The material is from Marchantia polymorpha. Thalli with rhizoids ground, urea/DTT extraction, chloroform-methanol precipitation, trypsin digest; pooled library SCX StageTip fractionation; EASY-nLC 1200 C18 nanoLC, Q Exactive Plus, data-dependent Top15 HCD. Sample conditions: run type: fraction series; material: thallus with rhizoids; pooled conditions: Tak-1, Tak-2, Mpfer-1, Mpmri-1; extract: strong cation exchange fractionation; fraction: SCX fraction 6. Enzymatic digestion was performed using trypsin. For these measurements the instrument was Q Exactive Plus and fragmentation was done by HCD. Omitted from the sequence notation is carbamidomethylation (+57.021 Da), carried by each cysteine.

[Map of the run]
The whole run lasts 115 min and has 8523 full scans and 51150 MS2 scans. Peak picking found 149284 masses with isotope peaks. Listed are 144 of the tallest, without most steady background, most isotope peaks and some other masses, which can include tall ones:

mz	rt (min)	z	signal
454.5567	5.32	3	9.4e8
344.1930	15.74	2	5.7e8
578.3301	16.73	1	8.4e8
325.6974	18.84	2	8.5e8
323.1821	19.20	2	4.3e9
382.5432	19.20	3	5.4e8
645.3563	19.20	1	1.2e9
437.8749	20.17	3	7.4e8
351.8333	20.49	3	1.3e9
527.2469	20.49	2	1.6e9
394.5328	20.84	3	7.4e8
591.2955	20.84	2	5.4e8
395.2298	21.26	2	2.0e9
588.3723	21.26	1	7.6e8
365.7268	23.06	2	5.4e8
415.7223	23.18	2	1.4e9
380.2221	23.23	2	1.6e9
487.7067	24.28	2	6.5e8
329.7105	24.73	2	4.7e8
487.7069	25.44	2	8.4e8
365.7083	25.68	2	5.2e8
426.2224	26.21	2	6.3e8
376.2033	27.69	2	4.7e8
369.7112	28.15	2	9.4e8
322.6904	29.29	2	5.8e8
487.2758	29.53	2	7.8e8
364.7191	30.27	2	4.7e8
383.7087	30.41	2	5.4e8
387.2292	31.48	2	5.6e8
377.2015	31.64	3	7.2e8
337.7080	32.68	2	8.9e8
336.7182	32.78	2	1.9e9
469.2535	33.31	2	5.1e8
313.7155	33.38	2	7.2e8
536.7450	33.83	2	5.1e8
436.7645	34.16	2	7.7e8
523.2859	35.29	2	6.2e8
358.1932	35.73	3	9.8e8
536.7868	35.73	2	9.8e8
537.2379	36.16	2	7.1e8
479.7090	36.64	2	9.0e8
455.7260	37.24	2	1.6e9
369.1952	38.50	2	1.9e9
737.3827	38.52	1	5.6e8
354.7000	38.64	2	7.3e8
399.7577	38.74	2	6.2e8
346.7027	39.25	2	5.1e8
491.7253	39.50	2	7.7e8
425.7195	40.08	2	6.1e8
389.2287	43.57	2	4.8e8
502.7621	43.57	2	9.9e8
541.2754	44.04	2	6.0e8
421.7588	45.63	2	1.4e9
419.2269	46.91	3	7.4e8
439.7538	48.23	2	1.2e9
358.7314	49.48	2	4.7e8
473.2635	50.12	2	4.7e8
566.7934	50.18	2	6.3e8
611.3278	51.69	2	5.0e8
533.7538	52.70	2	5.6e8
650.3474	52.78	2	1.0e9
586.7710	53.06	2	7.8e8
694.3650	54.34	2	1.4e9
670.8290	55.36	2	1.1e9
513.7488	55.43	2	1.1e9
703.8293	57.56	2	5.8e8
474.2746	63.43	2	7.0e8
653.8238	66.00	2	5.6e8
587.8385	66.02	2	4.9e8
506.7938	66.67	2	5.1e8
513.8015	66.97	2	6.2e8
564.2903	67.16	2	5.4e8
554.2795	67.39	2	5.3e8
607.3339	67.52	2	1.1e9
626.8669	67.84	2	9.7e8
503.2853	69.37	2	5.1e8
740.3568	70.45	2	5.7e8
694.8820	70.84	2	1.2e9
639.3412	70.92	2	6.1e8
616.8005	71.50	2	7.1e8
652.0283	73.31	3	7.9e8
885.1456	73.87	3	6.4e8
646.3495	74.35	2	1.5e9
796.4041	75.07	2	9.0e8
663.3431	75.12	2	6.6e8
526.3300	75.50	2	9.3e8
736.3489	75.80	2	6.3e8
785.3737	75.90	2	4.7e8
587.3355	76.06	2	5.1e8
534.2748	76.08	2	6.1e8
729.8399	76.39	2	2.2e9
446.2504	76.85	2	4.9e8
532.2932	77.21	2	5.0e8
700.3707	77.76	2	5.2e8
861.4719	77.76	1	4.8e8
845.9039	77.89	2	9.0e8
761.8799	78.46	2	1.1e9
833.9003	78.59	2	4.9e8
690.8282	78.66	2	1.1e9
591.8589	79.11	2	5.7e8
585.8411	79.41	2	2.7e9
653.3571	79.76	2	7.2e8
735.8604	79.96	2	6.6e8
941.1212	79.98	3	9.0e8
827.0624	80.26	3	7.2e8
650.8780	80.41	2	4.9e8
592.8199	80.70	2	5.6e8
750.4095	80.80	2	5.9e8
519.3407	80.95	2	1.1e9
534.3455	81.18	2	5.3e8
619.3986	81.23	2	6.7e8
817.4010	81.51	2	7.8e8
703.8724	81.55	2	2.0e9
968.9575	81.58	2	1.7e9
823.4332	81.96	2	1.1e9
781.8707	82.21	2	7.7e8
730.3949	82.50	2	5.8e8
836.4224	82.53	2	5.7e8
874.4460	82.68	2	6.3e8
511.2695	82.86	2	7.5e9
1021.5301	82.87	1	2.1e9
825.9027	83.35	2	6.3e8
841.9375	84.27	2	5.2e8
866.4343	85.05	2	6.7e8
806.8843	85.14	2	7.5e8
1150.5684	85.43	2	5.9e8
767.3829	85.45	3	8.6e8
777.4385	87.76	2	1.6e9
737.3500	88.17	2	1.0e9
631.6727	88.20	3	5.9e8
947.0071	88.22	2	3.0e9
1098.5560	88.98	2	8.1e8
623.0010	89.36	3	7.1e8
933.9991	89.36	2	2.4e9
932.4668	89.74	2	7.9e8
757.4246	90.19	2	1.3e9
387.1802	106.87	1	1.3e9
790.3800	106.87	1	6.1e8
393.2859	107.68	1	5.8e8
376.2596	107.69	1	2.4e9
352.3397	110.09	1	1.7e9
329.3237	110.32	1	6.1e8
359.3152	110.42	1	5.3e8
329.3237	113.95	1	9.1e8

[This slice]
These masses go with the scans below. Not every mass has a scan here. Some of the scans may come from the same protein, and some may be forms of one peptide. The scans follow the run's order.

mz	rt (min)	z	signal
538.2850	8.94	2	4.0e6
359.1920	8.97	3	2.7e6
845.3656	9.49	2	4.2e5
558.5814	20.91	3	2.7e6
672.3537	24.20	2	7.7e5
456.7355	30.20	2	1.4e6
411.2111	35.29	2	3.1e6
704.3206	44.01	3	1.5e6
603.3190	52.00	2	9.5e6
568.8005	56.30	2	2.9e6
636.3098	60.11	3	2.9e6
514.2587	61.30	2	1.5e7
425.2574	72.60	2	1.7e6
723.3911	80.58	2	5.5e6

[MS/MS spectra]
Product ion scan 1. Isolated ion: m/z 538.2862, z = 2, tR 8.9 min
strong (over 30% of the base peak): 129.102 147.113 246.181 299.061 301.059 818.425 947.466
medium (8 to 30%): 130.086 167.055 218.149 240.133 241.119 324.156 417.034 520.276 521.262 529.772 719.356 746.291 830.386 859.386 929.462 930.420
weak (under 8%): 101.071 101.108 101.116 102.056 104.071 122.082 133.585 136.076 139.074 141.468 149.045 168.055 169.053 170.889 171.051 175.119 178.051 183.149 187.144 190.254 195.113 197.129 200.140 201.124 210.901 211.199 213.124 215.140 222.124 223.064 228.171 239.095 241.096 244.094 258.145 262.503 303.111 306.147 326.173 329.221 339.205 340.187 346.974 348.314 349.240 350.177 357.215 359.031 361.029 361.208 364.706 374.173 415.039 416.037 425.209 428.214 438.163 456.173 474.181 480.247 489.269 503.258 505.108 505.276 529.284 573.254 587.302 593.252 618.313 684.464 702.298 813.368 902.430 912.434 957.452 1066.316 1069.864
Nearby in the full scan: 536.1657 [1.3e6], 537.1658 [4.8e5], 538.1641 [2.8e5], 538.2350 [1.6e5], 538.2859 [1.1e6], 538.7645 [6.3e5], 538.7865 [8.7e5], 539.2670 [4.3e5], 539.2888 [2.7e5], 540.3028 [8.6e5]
Assigned peaks: 147.113 (y1 +K) | 246.181 (y2 +V) | 361.208 (y3 +D) | 489.269 (y4 +Q) | 618.313 (y5 +E) | 719.356 (y6 +T) | 818.425 (y7 +V) | 947.466 (y8 +E) | 258.145 (b2 +KE) | 357.215 (b3 +V) | 587.302 (b5 +TE) | 830.386 (b7 +QD) | 929.462 (b8 +V) | 129.102 (y1-H2O) | 130.086 (y1-NH3) | 228.171 (y2-H2O) | 240.133 (b2-H2O) | 241.119 (b2-NH3) | 339.205 (b3-H2O) | 340.187 (b3-NH3) | 813.368 (b7-NH3) | 912.434 (b8-NH3) | 101.108 (a1) | 329.221 (a3) | 529.284 (prec-H2O++) | 529.772 (prec-NH3++) | 201.124 (int(VT)) | 244.094 (int(QD)) | 474.181 (int(TEQD)) | 101.071 (immonium Q) | 102.056 (immonium E)
Proposed peptide: KEVTEQDVK (99%)
Source protein: 5'-3' exoribonuclease (Mp_3g08820, A0AAF6AYT9)

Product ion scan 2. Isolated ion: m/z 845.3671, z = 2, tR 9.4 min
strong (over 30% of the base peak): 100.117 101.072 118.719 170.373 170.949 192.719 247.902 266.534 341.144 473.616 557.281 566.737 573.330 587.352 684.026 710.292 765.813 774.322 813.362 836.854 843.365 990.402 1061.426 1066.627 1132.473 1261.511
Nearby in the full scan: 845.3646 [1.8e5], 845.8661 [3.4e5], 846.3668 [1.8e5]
Assigned peaks: 557.281 (y5) | 843.365 (y8 +NGD) | 990.402 (y9 +M(+15.99)) | 1061.426 (y10 +A) | 1132.473 (y11 +A) | 566.737 (y11++) | 1261.511 (y12 +E) | 710.292 (y14++ +SA) | 774.322 (y15++ +Q) | 765.813 (y15-NH3++) | 341.144 (b4-NH3) | 813.362 (prec-CH4SO++) | 836.854 (prec-NH3++) | 101.072 (immonium Q)
Proposed peptide: AAQSAEAAM(+15.99)NGDHASSR (99%)
Source protein: Translation initiation factor eIF2B subunit alpha (Mp_1g27840, A0AAF6AV13)

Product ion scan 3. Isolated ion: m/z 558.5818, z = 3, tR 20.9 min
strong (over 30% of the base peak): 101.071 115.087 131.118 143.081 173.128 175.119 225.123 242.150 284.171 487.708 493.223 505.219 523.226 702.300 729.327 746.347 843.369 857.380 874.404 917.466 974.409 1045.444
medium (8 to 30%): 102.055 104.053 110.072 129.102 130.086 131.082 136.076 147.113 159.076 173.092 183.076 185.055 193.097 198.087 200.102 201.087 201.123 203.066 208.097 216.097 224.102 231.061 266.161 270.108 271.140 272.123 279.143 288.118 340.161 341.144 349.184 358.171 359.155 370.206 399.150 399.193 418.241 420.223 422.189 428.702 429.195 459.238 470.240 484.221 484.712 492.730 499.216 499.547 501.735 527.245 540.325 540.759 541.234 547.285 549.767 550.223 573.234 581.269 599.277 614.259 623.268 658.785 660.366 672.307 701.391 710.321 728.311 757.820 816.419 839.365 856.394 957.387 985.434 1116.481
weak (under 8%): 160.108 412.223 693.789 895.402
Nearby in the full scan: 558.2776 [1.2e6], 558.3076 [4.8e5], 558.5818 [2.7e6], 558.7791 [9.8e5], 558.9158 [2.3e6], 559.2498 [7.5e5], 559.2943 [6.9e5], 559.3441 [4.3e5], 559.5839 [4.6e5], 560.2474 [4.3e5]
Relative to scan 2, this peptide measures about 16.00 Da lighter. Recurring here: scan 2's y8. Moved by the same mass, divided by the ion's charge: scan 2's y9 to 974.409, y10 to 1045.444, y11 to 1116.481, y14++ to 702.300.
Assigned peaks: 175.119 (y1 +R) | 349.184 (y3 +SS) | 420.223 (y4 +A) | 279.143 (y5++ +H) | 672.307 (y6 +D) | 729.327 (y7 +G) | 843.369 (y8 +N) | 422.189 (y8++) | 974.409 (y9 +M) | 487.708 (y9++) | 1045.444 (y10 +A) | 523.226 (y10++) | 1116.481 (y11 +A) | 623.268 (y12++ +E) | 658.785 (y13++ +A) | 702.300 (y14++ +S) | 143.081 (b2 +AA) | 271.140 (b3 +Q) | 358.171 (b4 +S) | 957.387 (y9-NH3) | 614.259 (y12-H2O++) | 693.789 (y14-NH3++) | 757.820 (y15-NH3++) | 340.161 (b4-H2O) | 341.144 (b4-NH3) | 115.087 (a2) | 270.108 (int(SAE-H2O)) | 272.123 (int(AEA)) | 288.118 (int(SAE)) | 359.155 (int(SAEA)) | 101.071 (immonium Q) | 102.055 (immonium E) | 104.053 (immonium M) | 110.072 (immonium H)
Proposed peptide: AAQSAEAAMNGDHASSR (99%)
Source protein: Translation initiation factor eIF2B subunit alpha (Mp_1g27840, A0AAF6AV13)
Probably mixed in: LQQFEADHK/2 at m/z 558.28, with 147.113 (y1) | 242.150 (b2) | 284.171 (y2) | 370.206 (b3) | 599.277 (y5) | 746.347 (y6) | 874.404 (y7)

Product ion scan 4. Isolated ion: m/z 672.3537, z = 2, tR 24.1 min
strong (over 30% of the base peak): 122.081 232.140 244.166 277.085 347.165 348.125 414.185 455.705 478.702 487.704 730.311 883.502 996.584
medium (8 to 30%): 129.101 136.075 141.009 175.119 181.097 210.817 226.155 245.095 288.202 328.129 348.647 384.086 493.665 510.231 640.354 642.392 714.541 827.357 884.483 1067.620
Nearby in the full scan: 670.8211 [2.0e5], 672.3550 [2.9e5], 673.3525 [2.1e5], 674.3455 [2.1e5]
Assigned peaks: 244.166 (y2 +PK) | 883.502 (y9) | 996.584 (y10 +L) | 1067.620 (y11 +A) | 277.085 (b2 +M(+15.99)E) | 348.125 (b3 +A) | 129.101 (y1-H2O) | 226.155 (y2-H2O) | 640.354 (prec-CH4SO++)
Proposed peptide: M(+15.99)EALGNAPTAKPK (90%)
Source protein: FK506-binding protein (AXG93_3719s1300, A0A176VMF6)

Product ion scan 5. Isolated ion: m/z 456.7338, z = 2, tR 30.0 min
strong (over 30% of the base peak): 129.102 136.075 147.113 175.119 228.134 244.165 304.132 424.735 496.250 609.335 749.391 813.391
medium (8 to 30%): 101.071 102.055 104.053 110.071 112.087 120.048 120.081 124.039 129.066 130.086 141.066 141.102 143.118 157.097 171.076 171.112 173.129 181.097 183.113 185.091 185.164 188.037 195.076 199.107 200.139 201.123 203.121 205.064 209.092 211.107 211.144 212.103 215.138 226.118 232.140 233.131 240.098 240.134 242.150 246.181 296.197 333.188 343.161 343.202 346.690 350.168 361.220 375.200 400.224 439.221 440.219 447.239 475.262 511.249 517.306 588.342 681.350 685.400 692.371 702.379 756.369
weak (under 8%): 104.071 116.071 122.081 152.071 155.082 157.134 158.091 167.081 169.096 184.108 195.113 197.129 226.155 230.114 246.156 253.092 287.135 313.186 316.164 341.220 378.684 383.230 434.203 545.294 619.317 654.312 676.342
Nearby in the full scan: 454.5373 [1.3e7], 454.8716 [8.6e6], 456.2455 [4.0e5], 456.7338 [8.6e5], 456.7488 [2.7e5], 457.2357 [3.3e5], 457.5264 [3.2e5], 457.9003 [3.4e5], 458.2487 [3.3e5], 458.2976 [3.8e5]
Assigned peaks: 175.119 (y1 +R) | 232.140 (y2 +G) | 333.188 (y3 +T) | 496.250 (y4 +Y) | 609.335 (y5 +I) | 756.369 (y6 +M(+15.99)) | 813.391 (y7 +G) | 157.097 (b2 +VG) | 304.132 (b3 +M(+15.99)) | 158.091 (y1-NH3) | 316.164 (y3-NH3) | 692.371 (y6-CH4SO) | 749.391 (y7-CH4SO) | 240.134 (b3-CH4SO) | 129.102 (a2) | 424.735 (prec-CH4SO++) | 104.053 (immonium M) | 112.087 (immonium R-NH3) | 136.075 (immonium Y)
Proposed peptide: VGM(+15.99)IYTGR (99%)
Source protein: FK506-binding protein (AXG93_3719s1300, A0A176VMF6)

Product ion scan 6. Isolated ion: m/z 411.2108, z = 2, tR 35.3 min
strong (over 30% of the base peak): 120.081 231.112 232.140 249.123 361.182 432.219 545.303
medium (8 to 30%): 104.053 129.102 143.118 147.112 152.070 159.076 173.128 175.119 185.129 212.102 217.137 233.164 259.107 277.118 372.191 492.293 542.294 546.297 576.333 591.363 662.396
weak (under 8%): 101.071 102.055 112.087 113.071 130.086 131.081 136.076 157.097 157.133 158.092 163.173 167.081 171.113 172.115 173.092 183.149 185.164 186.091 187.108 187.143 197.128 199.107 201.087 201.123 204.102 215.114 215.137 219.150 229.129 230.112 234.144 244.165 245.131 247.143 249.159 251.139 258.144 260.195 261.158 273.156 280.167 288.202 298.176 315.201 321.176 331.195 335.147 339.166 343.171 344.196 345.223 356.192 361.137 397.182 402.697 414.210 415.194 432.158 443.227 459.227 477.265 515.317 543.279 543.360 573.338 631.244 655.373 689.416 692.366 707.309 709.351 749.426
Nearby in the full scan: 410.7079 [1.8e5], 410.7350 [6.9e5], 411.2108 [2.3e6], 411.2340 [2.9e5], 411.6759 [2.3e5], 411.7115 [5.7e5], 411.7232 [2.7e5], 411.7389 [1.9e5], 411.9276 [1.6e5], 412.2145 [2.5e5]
Assigned peaks: 175.119 (y1 +R) | 232.140 (y2 +G) | 361.182 (y3 +E) | 432.219 (y4 +A) | 545.303 (y5 +L) | 273.156 (y5++) | 692.366 (y6 +F) | 277.118 (b2 +EF) | 158.092 (y1-NH3) | 215.114 (y2-NH3) | 343.171 (y3-H2O) | 414.210 (y4-H2O) | 415.194 (y4-NH3) | 259.107 (b2-H2O) | 372.191 (b3-H2O) | 443.227 (b4-H2O) | 102.055 (a1) | 249.123 (a2) | 402.697 (prec-NH3++) | 157.133 (int(LA-CO)) | 173.092 (int(AE-CO)) | 185.129 (int(LA)) | 201.087 (int(AE)) | 233.164 (int(FL-CO)) | 261.158 (int(FL)) | 112.087 (immonium R-NH3) | 120.081 (immonium F)
Proposed peptide: EFLAEGR (99%)
Source protein: 5'-3' exoribonuclease (Mp_3g08820, A0AAF6AYT9)
Probably mixed in: MLVGVSSK/2 at m/z 410.73, with 147.112 (y1) | 234.144 (y2) | 245.131 (b2) | 321.176 (y3) | 477.265 (y5) | 576.333 (y6) | 689.416 (y7)

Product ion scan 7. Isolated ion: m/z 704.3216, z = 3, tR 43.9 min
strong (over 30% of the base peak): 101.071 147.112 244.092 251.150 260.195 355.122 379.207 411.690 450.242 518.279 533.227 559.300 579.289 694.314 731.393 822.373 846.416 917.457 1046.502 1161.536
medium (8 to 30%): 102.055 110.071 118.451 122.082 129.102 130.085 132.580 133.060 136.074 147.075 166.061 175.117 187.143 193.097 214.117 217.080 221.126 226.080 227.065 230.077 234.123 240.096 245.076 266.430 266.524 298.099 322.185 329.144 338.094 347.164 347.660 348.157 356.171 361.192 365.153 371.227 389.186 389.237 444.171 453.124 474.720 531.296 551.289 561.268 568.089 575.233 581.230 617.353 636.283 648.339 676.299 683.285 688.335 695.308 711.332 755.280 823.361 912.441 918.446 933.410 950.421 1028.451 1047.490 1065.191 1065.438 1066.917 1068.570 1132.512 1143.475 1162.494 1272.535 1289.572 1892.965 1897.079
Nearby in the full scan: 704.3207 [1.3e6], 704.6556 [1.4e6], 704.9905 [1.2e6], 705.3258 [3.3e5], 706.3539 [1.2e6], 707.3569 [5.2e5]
Assigned peaks: 147.112 (y1 +K) | 260.195 (y2 +L) | 389.237 (y3 +E) | 518.279 (y4 +E) | 617.353 (y5 +V) | 731.393 (y6 +N) | 846.416 (y7 +D) | 917.457 (y8 +A) | 1046.502 (y9 +E) | 1161.536 (y10 +D) | 1289.572 (y11 +Q) | 251.150 (b2 +IH) | 379.207 (b3 +Q) | 450.242 (b4 +A) | 579.289 (b5 +E) | 694.314 (b6 +D) | 347.660 (b6++) | 822.373 (b7 +Q) | 411.690 (b7++) | 950.421 (b8 +Q) | 533.227 (b9++ +D) | 129.102 (y1-H2O) | 130.085 (y1-NH3) | 371.227 (y3-H2O) | 1272.535 (y11-NH3) | 636.283 (y11-H2O++) | 361.192 (b3-H2O) | 561.268 (b5-H2O) | 676.299 (b6-H2O) | 933.410 (b8-NH3) | 551.289 (a5) | 214.117 (int(NV)) | 217.080 (int(ED-CO)) | 227.065 (int(ED-H2O)) | 230.077 (int(DN)) | 244.092 (int(DQ)) | 245.076 (int(ED)) | 329.144 (int(QAE)) | 444.171 (int(QAED)) | 101.071 (immonium Q) | 102.055 (immonium E) | 110.071 (immonium H)
Proposed peptide: IHQAEDQQDEADNVEELK (99%)
Source protein: 5'-3' exoribonuclease (Mp_3g08820, A0AAF6AYT9)

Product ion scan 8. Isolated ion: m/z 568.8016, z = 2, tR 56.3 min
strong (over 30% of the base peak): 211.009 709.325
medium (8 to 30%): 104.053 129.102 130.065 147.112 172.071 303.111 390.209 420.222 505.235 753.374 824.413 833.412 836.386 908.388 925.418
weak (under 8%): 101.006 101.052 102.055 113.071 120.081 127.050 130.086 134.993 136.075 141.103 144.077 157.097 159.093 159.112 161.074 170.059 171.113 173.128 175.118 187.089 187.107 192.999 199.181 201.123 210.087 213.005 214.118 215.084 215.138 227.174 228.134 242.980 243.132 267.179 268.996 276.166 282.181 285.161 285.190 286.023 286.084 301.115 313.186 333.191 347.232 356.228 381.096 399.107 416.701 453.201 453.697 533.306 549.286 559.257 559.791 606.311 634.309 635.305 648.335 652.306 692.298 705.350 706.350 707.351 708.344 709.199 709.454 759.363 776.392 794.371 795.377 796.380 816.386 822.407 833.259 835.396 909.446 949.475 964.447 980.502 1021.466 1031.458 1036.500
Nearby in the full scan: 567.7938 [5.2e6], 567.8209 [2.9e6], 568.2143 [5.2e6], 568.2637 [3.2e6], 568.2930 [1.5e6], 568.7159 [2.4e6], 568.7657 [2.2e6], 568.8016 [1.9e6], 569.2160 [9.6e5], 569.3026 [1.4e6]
Assigned peaks: 147.112 (y1 +K) | 347.232 (y3 +VT) | 549.286 (y5 +SD) | 606.311 (y6 +G) | 753.374 (y7 +F) | 824.413 (y8 +A) | 980.502 (y10 +GV) | 157.097 (b2 +GV) | 214.118 (b3 +G) | 313.186 (b4 +V) | 130.086 (y1-NH3) | 129.102 (a2) | 285.190 (a4) | 559.791 (prec-H2O++) | 120.081 (immonium F)
Proposed peptide: GVGVAFGSDVTK (90%)
Source protein: Serine/threonine-protein phosphatase 5 (AXG93_1040s1220, A0A176VES9)

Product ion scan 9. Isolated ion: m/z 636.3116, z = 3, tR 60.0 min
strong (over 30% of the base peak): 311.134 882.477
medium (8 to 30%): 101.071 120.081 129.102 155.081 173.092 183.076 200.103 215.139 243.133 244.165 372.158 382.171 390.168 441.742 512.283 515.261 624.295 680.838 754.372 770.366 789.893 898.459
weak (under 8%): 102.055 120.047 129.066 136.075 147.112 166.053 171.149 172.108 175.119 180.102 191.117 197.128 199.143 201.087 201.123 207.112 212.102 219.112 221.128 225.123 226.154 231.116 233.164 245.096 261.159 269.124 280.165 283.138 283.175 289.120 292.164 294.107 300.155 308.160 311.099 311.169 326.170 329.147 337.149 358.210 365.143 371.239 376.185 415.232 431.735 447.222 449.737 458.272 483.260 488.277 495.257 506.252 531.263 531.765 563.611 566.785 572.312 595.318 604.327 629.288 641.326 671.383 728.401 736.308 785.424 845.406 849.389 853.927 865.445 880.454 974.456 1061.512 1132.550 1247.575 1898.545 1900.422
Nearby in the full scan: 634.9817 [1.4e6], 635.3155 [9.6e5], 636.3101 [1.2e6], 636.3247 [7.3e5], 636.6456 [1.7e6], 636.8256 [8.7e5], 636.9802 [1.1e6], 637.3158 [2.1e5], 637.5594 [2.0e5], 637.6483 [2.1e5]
Assigned peaks: 147.112 (y1 +K) | 244.165 (y2 +P) | 358.210 (y3 +N) | 415.232 (y4 +G) | 512.283 (y5 +P) | 641.326 (y6 +E) | 770.366 (y7 +E) | 898.459 (y8 +K) | 449.737 (y8++) | 1061.512 (y9 +Y) | 531.263 (y9++) | 1132.550 (y10 +A) | 566.785 (y10++) | 1247.575 (y11 +D) | 624.295 (y11++) | 680.838 (y12++ +I) | 754.372 (y13++ +F) | 789.893 (y14++ +A) | 853.927 (y15++ +Q) | 201.087 (b2 +EA) | 329.147 (b3 +Q) | 129.102 (y1-H2O) | 226.154 (y2-H2O) | 495.257 (y5-NH3) | 880.454 (y8-H2O) | 845.406 (y15-NH3++) | 183.076 (b2-H2O) | 311.134 (b3-H2O) | 382.171 (b4-H2O) | 102.055 (a1) | 173.092 (a2) | 155.081 (int(PG)) | 172.108 (int(AQ-CO)) | 191.117 (int(AF-CO)) | 200.103 (int(AQ)) | 212.102 (int(NP)) | 219.112 (int(AF)) | 233.164 (int(FI-CO)) | 261.159 (int(FI)) | 269.124 (int(PGN)) | 292.164 (int(YK)) | 300.155 (int(IDA)) | 376.185 (int(FID)) | 447.222 (int(AFID)) | 101.071 (immonium Q) | 120.081 (immonium F) | 136.075 (immonium Y) | 531.765 (y9++ isotope)
Proposed peptide: EAQAFIDAYKEEPGNPK (99%)
Source protein: Nucleoporin Nup54 alpha-helical domain-containing protein (AXG93_3104s1010, A0A176WRW9)
Probably mixed in: ELM(+15.99)PGGVNSPVR/2 at m/z 636.32, with 175.119 (y1) | 243.133 (b2) | 371.239 (y3) | 390.168 (b3) | 458.272 (y4) | 572.312 (y5) | 671.383 (y6) | 728.401 (y7) | 785.424 (y8) | 882.477 (y9)

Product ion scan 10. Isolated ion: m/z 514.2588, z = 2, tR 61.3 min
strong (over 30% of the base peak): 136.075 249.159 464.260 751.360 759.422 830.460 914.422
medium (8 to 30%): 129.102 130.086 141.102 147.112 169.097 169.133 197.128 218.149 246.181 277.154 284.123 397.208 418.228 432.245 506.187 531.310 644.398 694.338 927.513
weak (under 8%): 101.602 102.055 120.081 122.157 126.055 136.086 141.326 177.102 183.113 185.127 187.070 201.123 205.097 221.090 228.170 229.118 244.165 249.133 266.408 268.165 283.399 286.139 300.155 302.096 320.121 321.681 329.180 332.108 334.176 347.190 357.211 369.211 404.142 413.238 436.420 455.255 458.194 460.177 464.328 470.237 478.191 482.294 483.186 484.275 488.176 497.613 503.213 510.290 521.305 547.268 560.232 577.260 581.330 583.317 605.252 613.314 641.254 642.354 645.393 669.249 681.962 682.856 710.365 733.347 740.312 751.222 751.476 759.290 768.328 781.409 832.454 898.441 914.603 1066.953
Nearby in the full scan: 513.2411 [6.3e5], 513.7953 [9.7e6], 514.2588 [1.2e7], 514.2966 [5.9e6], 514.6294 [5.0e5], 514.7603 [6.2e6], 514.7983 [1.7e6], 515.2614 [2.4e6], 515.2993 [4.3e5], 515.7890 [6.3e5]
Assigned peaks: 147.112 (y1 +K) | 246.181 (y2 +V) | 432.245 (y4 +GE) | 547.268 (y5 +D) | 694.338 (y6 +F) | 751.360 (y7 +G) | 914.422 (y8 +Y) | 277.154 (b2 +IY) | 334.176 (b3 +G) | 129.102 (y1-H2O) | 130.086 (y1-NH3) | 228.170 (y2-H2O) | 357.211 (y3-H2O) | 733.347 (y7-H2O) | 249.159 (a2) | 177.102 (int(GF-CO)) | 187.070 (int(GE)) | 201.123 (int(EV-CO)) | 205.097 (int(GF)) | 221.090 (int(YG)) | 229.118 (int(EV)) | 286.139 (int(GEV)) | 302.096 (int(DGE)) | 320.121 (int(GFD)) | 483.186 (int(YGFD)) | 102.055 (immonium E) | 120.081 (immonium F) | 136.075 (immonium Y)
Proposed peptide: IYGFDGEVK (99%)
Source protein: Serine/threonine-protein phosphatase 5 (AXG93_1040s1220, A0A176VES9)
Probably mixed in: VPADLLAEAK/2 at m/z 513.80, with 197.128 (b2) | 218.149 (y2) | 268.165 (b3) | 347.190 (y3) | 418.228 (y4) | 531.310 (y5) | 644.398 (y6) | 759.422 (y7) | 830.460 (y8) | 927.513 (y9)

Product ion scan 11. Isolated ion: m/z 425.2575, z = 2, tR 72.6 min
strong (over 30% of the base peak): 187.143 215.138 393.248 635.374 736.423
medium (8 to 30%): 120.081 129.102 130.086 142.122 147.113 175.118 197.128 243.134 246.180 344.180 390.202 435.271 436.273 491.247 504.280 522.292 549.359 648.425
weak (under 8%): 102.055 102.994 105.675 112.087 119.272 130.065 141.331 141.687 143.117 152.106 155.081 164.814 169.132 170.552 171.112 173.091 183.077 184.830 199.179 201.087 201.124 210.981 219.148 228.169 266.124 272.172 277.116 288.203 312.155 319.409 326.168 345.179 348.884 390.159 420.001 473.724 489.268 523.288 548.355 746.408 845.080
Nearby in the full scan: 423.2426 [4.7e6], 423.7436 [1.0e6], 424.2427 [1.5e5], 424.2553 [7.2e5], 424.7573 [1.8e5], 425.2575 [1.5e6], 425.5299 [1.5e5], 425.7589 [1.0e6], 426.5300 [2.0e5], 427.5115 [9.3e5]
Assigned peaks: 147.113 (y1 +K) | 246.180 (y2 +V) | 393.248 (y3 +F) | 522.292 (y4 +E) | 635.374 (y5 +L) | 736.423 (y6 +T) | 215.138 (b2 +IT) | 129.102 (y1-H2O) | 130.086 (y1-NH3) | 228.169 (y2-H2O) | 504.280 (y4-H2O) | 197.128 (b2-H2O) | 187.143 (a2) | 243.134 (int(LE)) | 277.116 (int(EF)) | 326.168 (int(TLE-H2O)) | 344.180 (int(TLE)) | 390.202 (int(LEF)) | 489.268 (int(LEFV)) | 491.247 (int(TLEF)) | 102.055 (immonium E) | 120.081 (immonium F)
Proposed peptide: ITLEFVK (99%)
Source protein: Serine/threonine-protein phosphatase 5 (AXG93_1040s1220, A0A176VES9)

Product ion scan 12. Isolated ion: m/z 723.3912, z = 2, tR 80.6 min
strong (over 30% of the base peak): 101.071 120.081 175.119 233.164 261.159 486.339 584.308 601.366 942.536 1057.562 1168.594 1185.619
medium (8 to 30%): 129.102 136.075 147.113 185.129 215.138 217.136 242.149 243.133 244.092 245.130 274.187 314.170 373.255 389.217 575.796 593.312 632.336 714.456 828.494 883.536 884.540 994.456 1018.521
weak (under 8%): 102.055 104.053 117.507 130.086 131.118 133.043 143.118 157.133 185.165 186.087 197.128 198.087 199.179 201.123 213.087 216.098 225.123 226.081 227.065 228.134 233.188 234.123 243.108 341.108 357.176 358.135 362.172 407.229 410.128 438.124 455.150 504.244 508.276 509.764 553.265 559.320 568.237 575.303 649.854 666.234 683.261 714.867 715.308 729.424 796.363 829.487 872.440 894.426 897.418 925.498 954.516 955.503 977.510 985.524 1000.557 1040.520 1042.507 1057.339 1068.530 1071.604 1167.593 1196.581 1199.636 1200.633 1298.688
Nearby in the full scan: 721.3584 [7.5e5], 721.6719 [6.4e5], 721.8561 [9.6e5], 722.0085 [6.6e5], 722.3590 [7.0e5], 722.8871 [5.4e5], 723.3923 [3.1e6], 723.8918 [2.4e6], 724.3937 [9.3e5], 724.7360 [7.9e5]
Assigned peaks: 175.119 (y1 +R) | 274.187 (y2 +V) | 373.255 (y3 +V) | 486.339 (y4 +L) | 601.366 (y5 +D) | 714.456 (y6 +L) | 828.494 (y7 +N) | 942.536 (y8 +N) | 1057.562 (y9 +D) | 1185.619 (y10 +Q) | 593.312 (y10++) | 649.854 (y11++ +L) | 261.159 (b2 +FL) | 389.217 (b3 +Q) | 504.244 (b4 +D) | 1168.594 (y10-NH3) | 584.308 (y10-H2O++) | 715.308 (b6-NH3) | 233.164 (a2) | 216.098 (int(QD-CO)) | 228.134 (int(NL)) | 242.149 (int(LQ)) | 244.092 (int(QD)) | 357.176 (int(LQD)) | 358.135 (int(QDN)) | 101.071 (immonium Q) | 120.081 (immonium F)
Proposed peptide: FLQDNNLDLVVR (99%)
Source protein: Serine/threonine-protein phosphatase 5 (AXG93_1040s1220, A0A176VES9)

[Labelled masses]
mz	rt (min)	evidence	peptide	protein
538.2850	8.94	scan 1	KEVTEQDVK	5'-3' exoribonuclease (A0AAF6AYT9)
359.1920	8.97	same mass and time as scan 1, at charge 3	KEVTEQDVK	5'-3' exoribonuclease (A0AAF6AYT9)
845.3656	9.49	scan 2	AAQSAEAAM(+15.99)NGDHASSR	Translation initiation factor eIF2B subunit alpha (A0AAF6AV13)
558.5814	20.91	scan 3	AAQSAEAAMNGDHASSR	Translation initiation factor eIF2B subunit alpha (A0AAF6AV13)
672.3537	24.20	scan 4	M(+15.99)EALGNAPTAKPK	FK506-binding protein (A0A176VMF6)
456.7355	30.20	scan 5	VGM(+15.99)IYTGR	FK506-binding protein (A0A176VMF6)
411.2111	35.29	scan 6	EFLAEGR	5'-3' exoribonuclease (A0AAF6AYT9)
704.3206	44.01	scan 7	IHQAEDQQDEADNVEELK	5'-3' exoribonuclease (A0AAF6AYT9)
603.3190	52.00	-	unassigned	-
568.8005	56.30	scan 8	GVGVAFGSDVTK	Serine/threonine-protein phosphatase 5 (A0A176VES9)
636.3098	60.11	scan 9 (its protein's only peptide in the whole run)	EAQAFIDAYKEEPGNPK	Nucleoporin Nup54 alpha-helical domain-containing protein (A0A176WRW9) (rests on one peptide)
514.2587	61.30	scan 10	IYGFDGEVK	Serine/threonine-protein phosphatase 5 (A0A176VES9)
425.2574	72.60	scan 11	ITLEFVK	Serine/threonine-protein phosphatase 5 (A0A176VES9)
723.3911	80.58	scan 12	FLQDNNLDLVVR	Serine/threonine-protein phosphatase 5 (A0A176VES9)

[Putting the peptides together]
- Scans 1, 6 and 7: 3 peptides of 5'-3' exoribonuclease (Mp_3g08820, A0AAF6AYT9). These scans cover residues 138-144, 411-428 and 727-735 of its 985 residues.
- Scans 4 and 5: 2 peptides of FK506-binding protein (AXG93_3719s1300, A0A176VMF6). These scans cover residues 215-227 and 397-404 of its 482 residues.
- Scans 8, 10, 11 and 12: 4 peptides of Serine/threonine-protein phosphatase 5 (AXG93_1040s1220, A0A176VES9). These scans cover residues 171-177, 297-305, 386-397 and 399-410 of its 483 residues.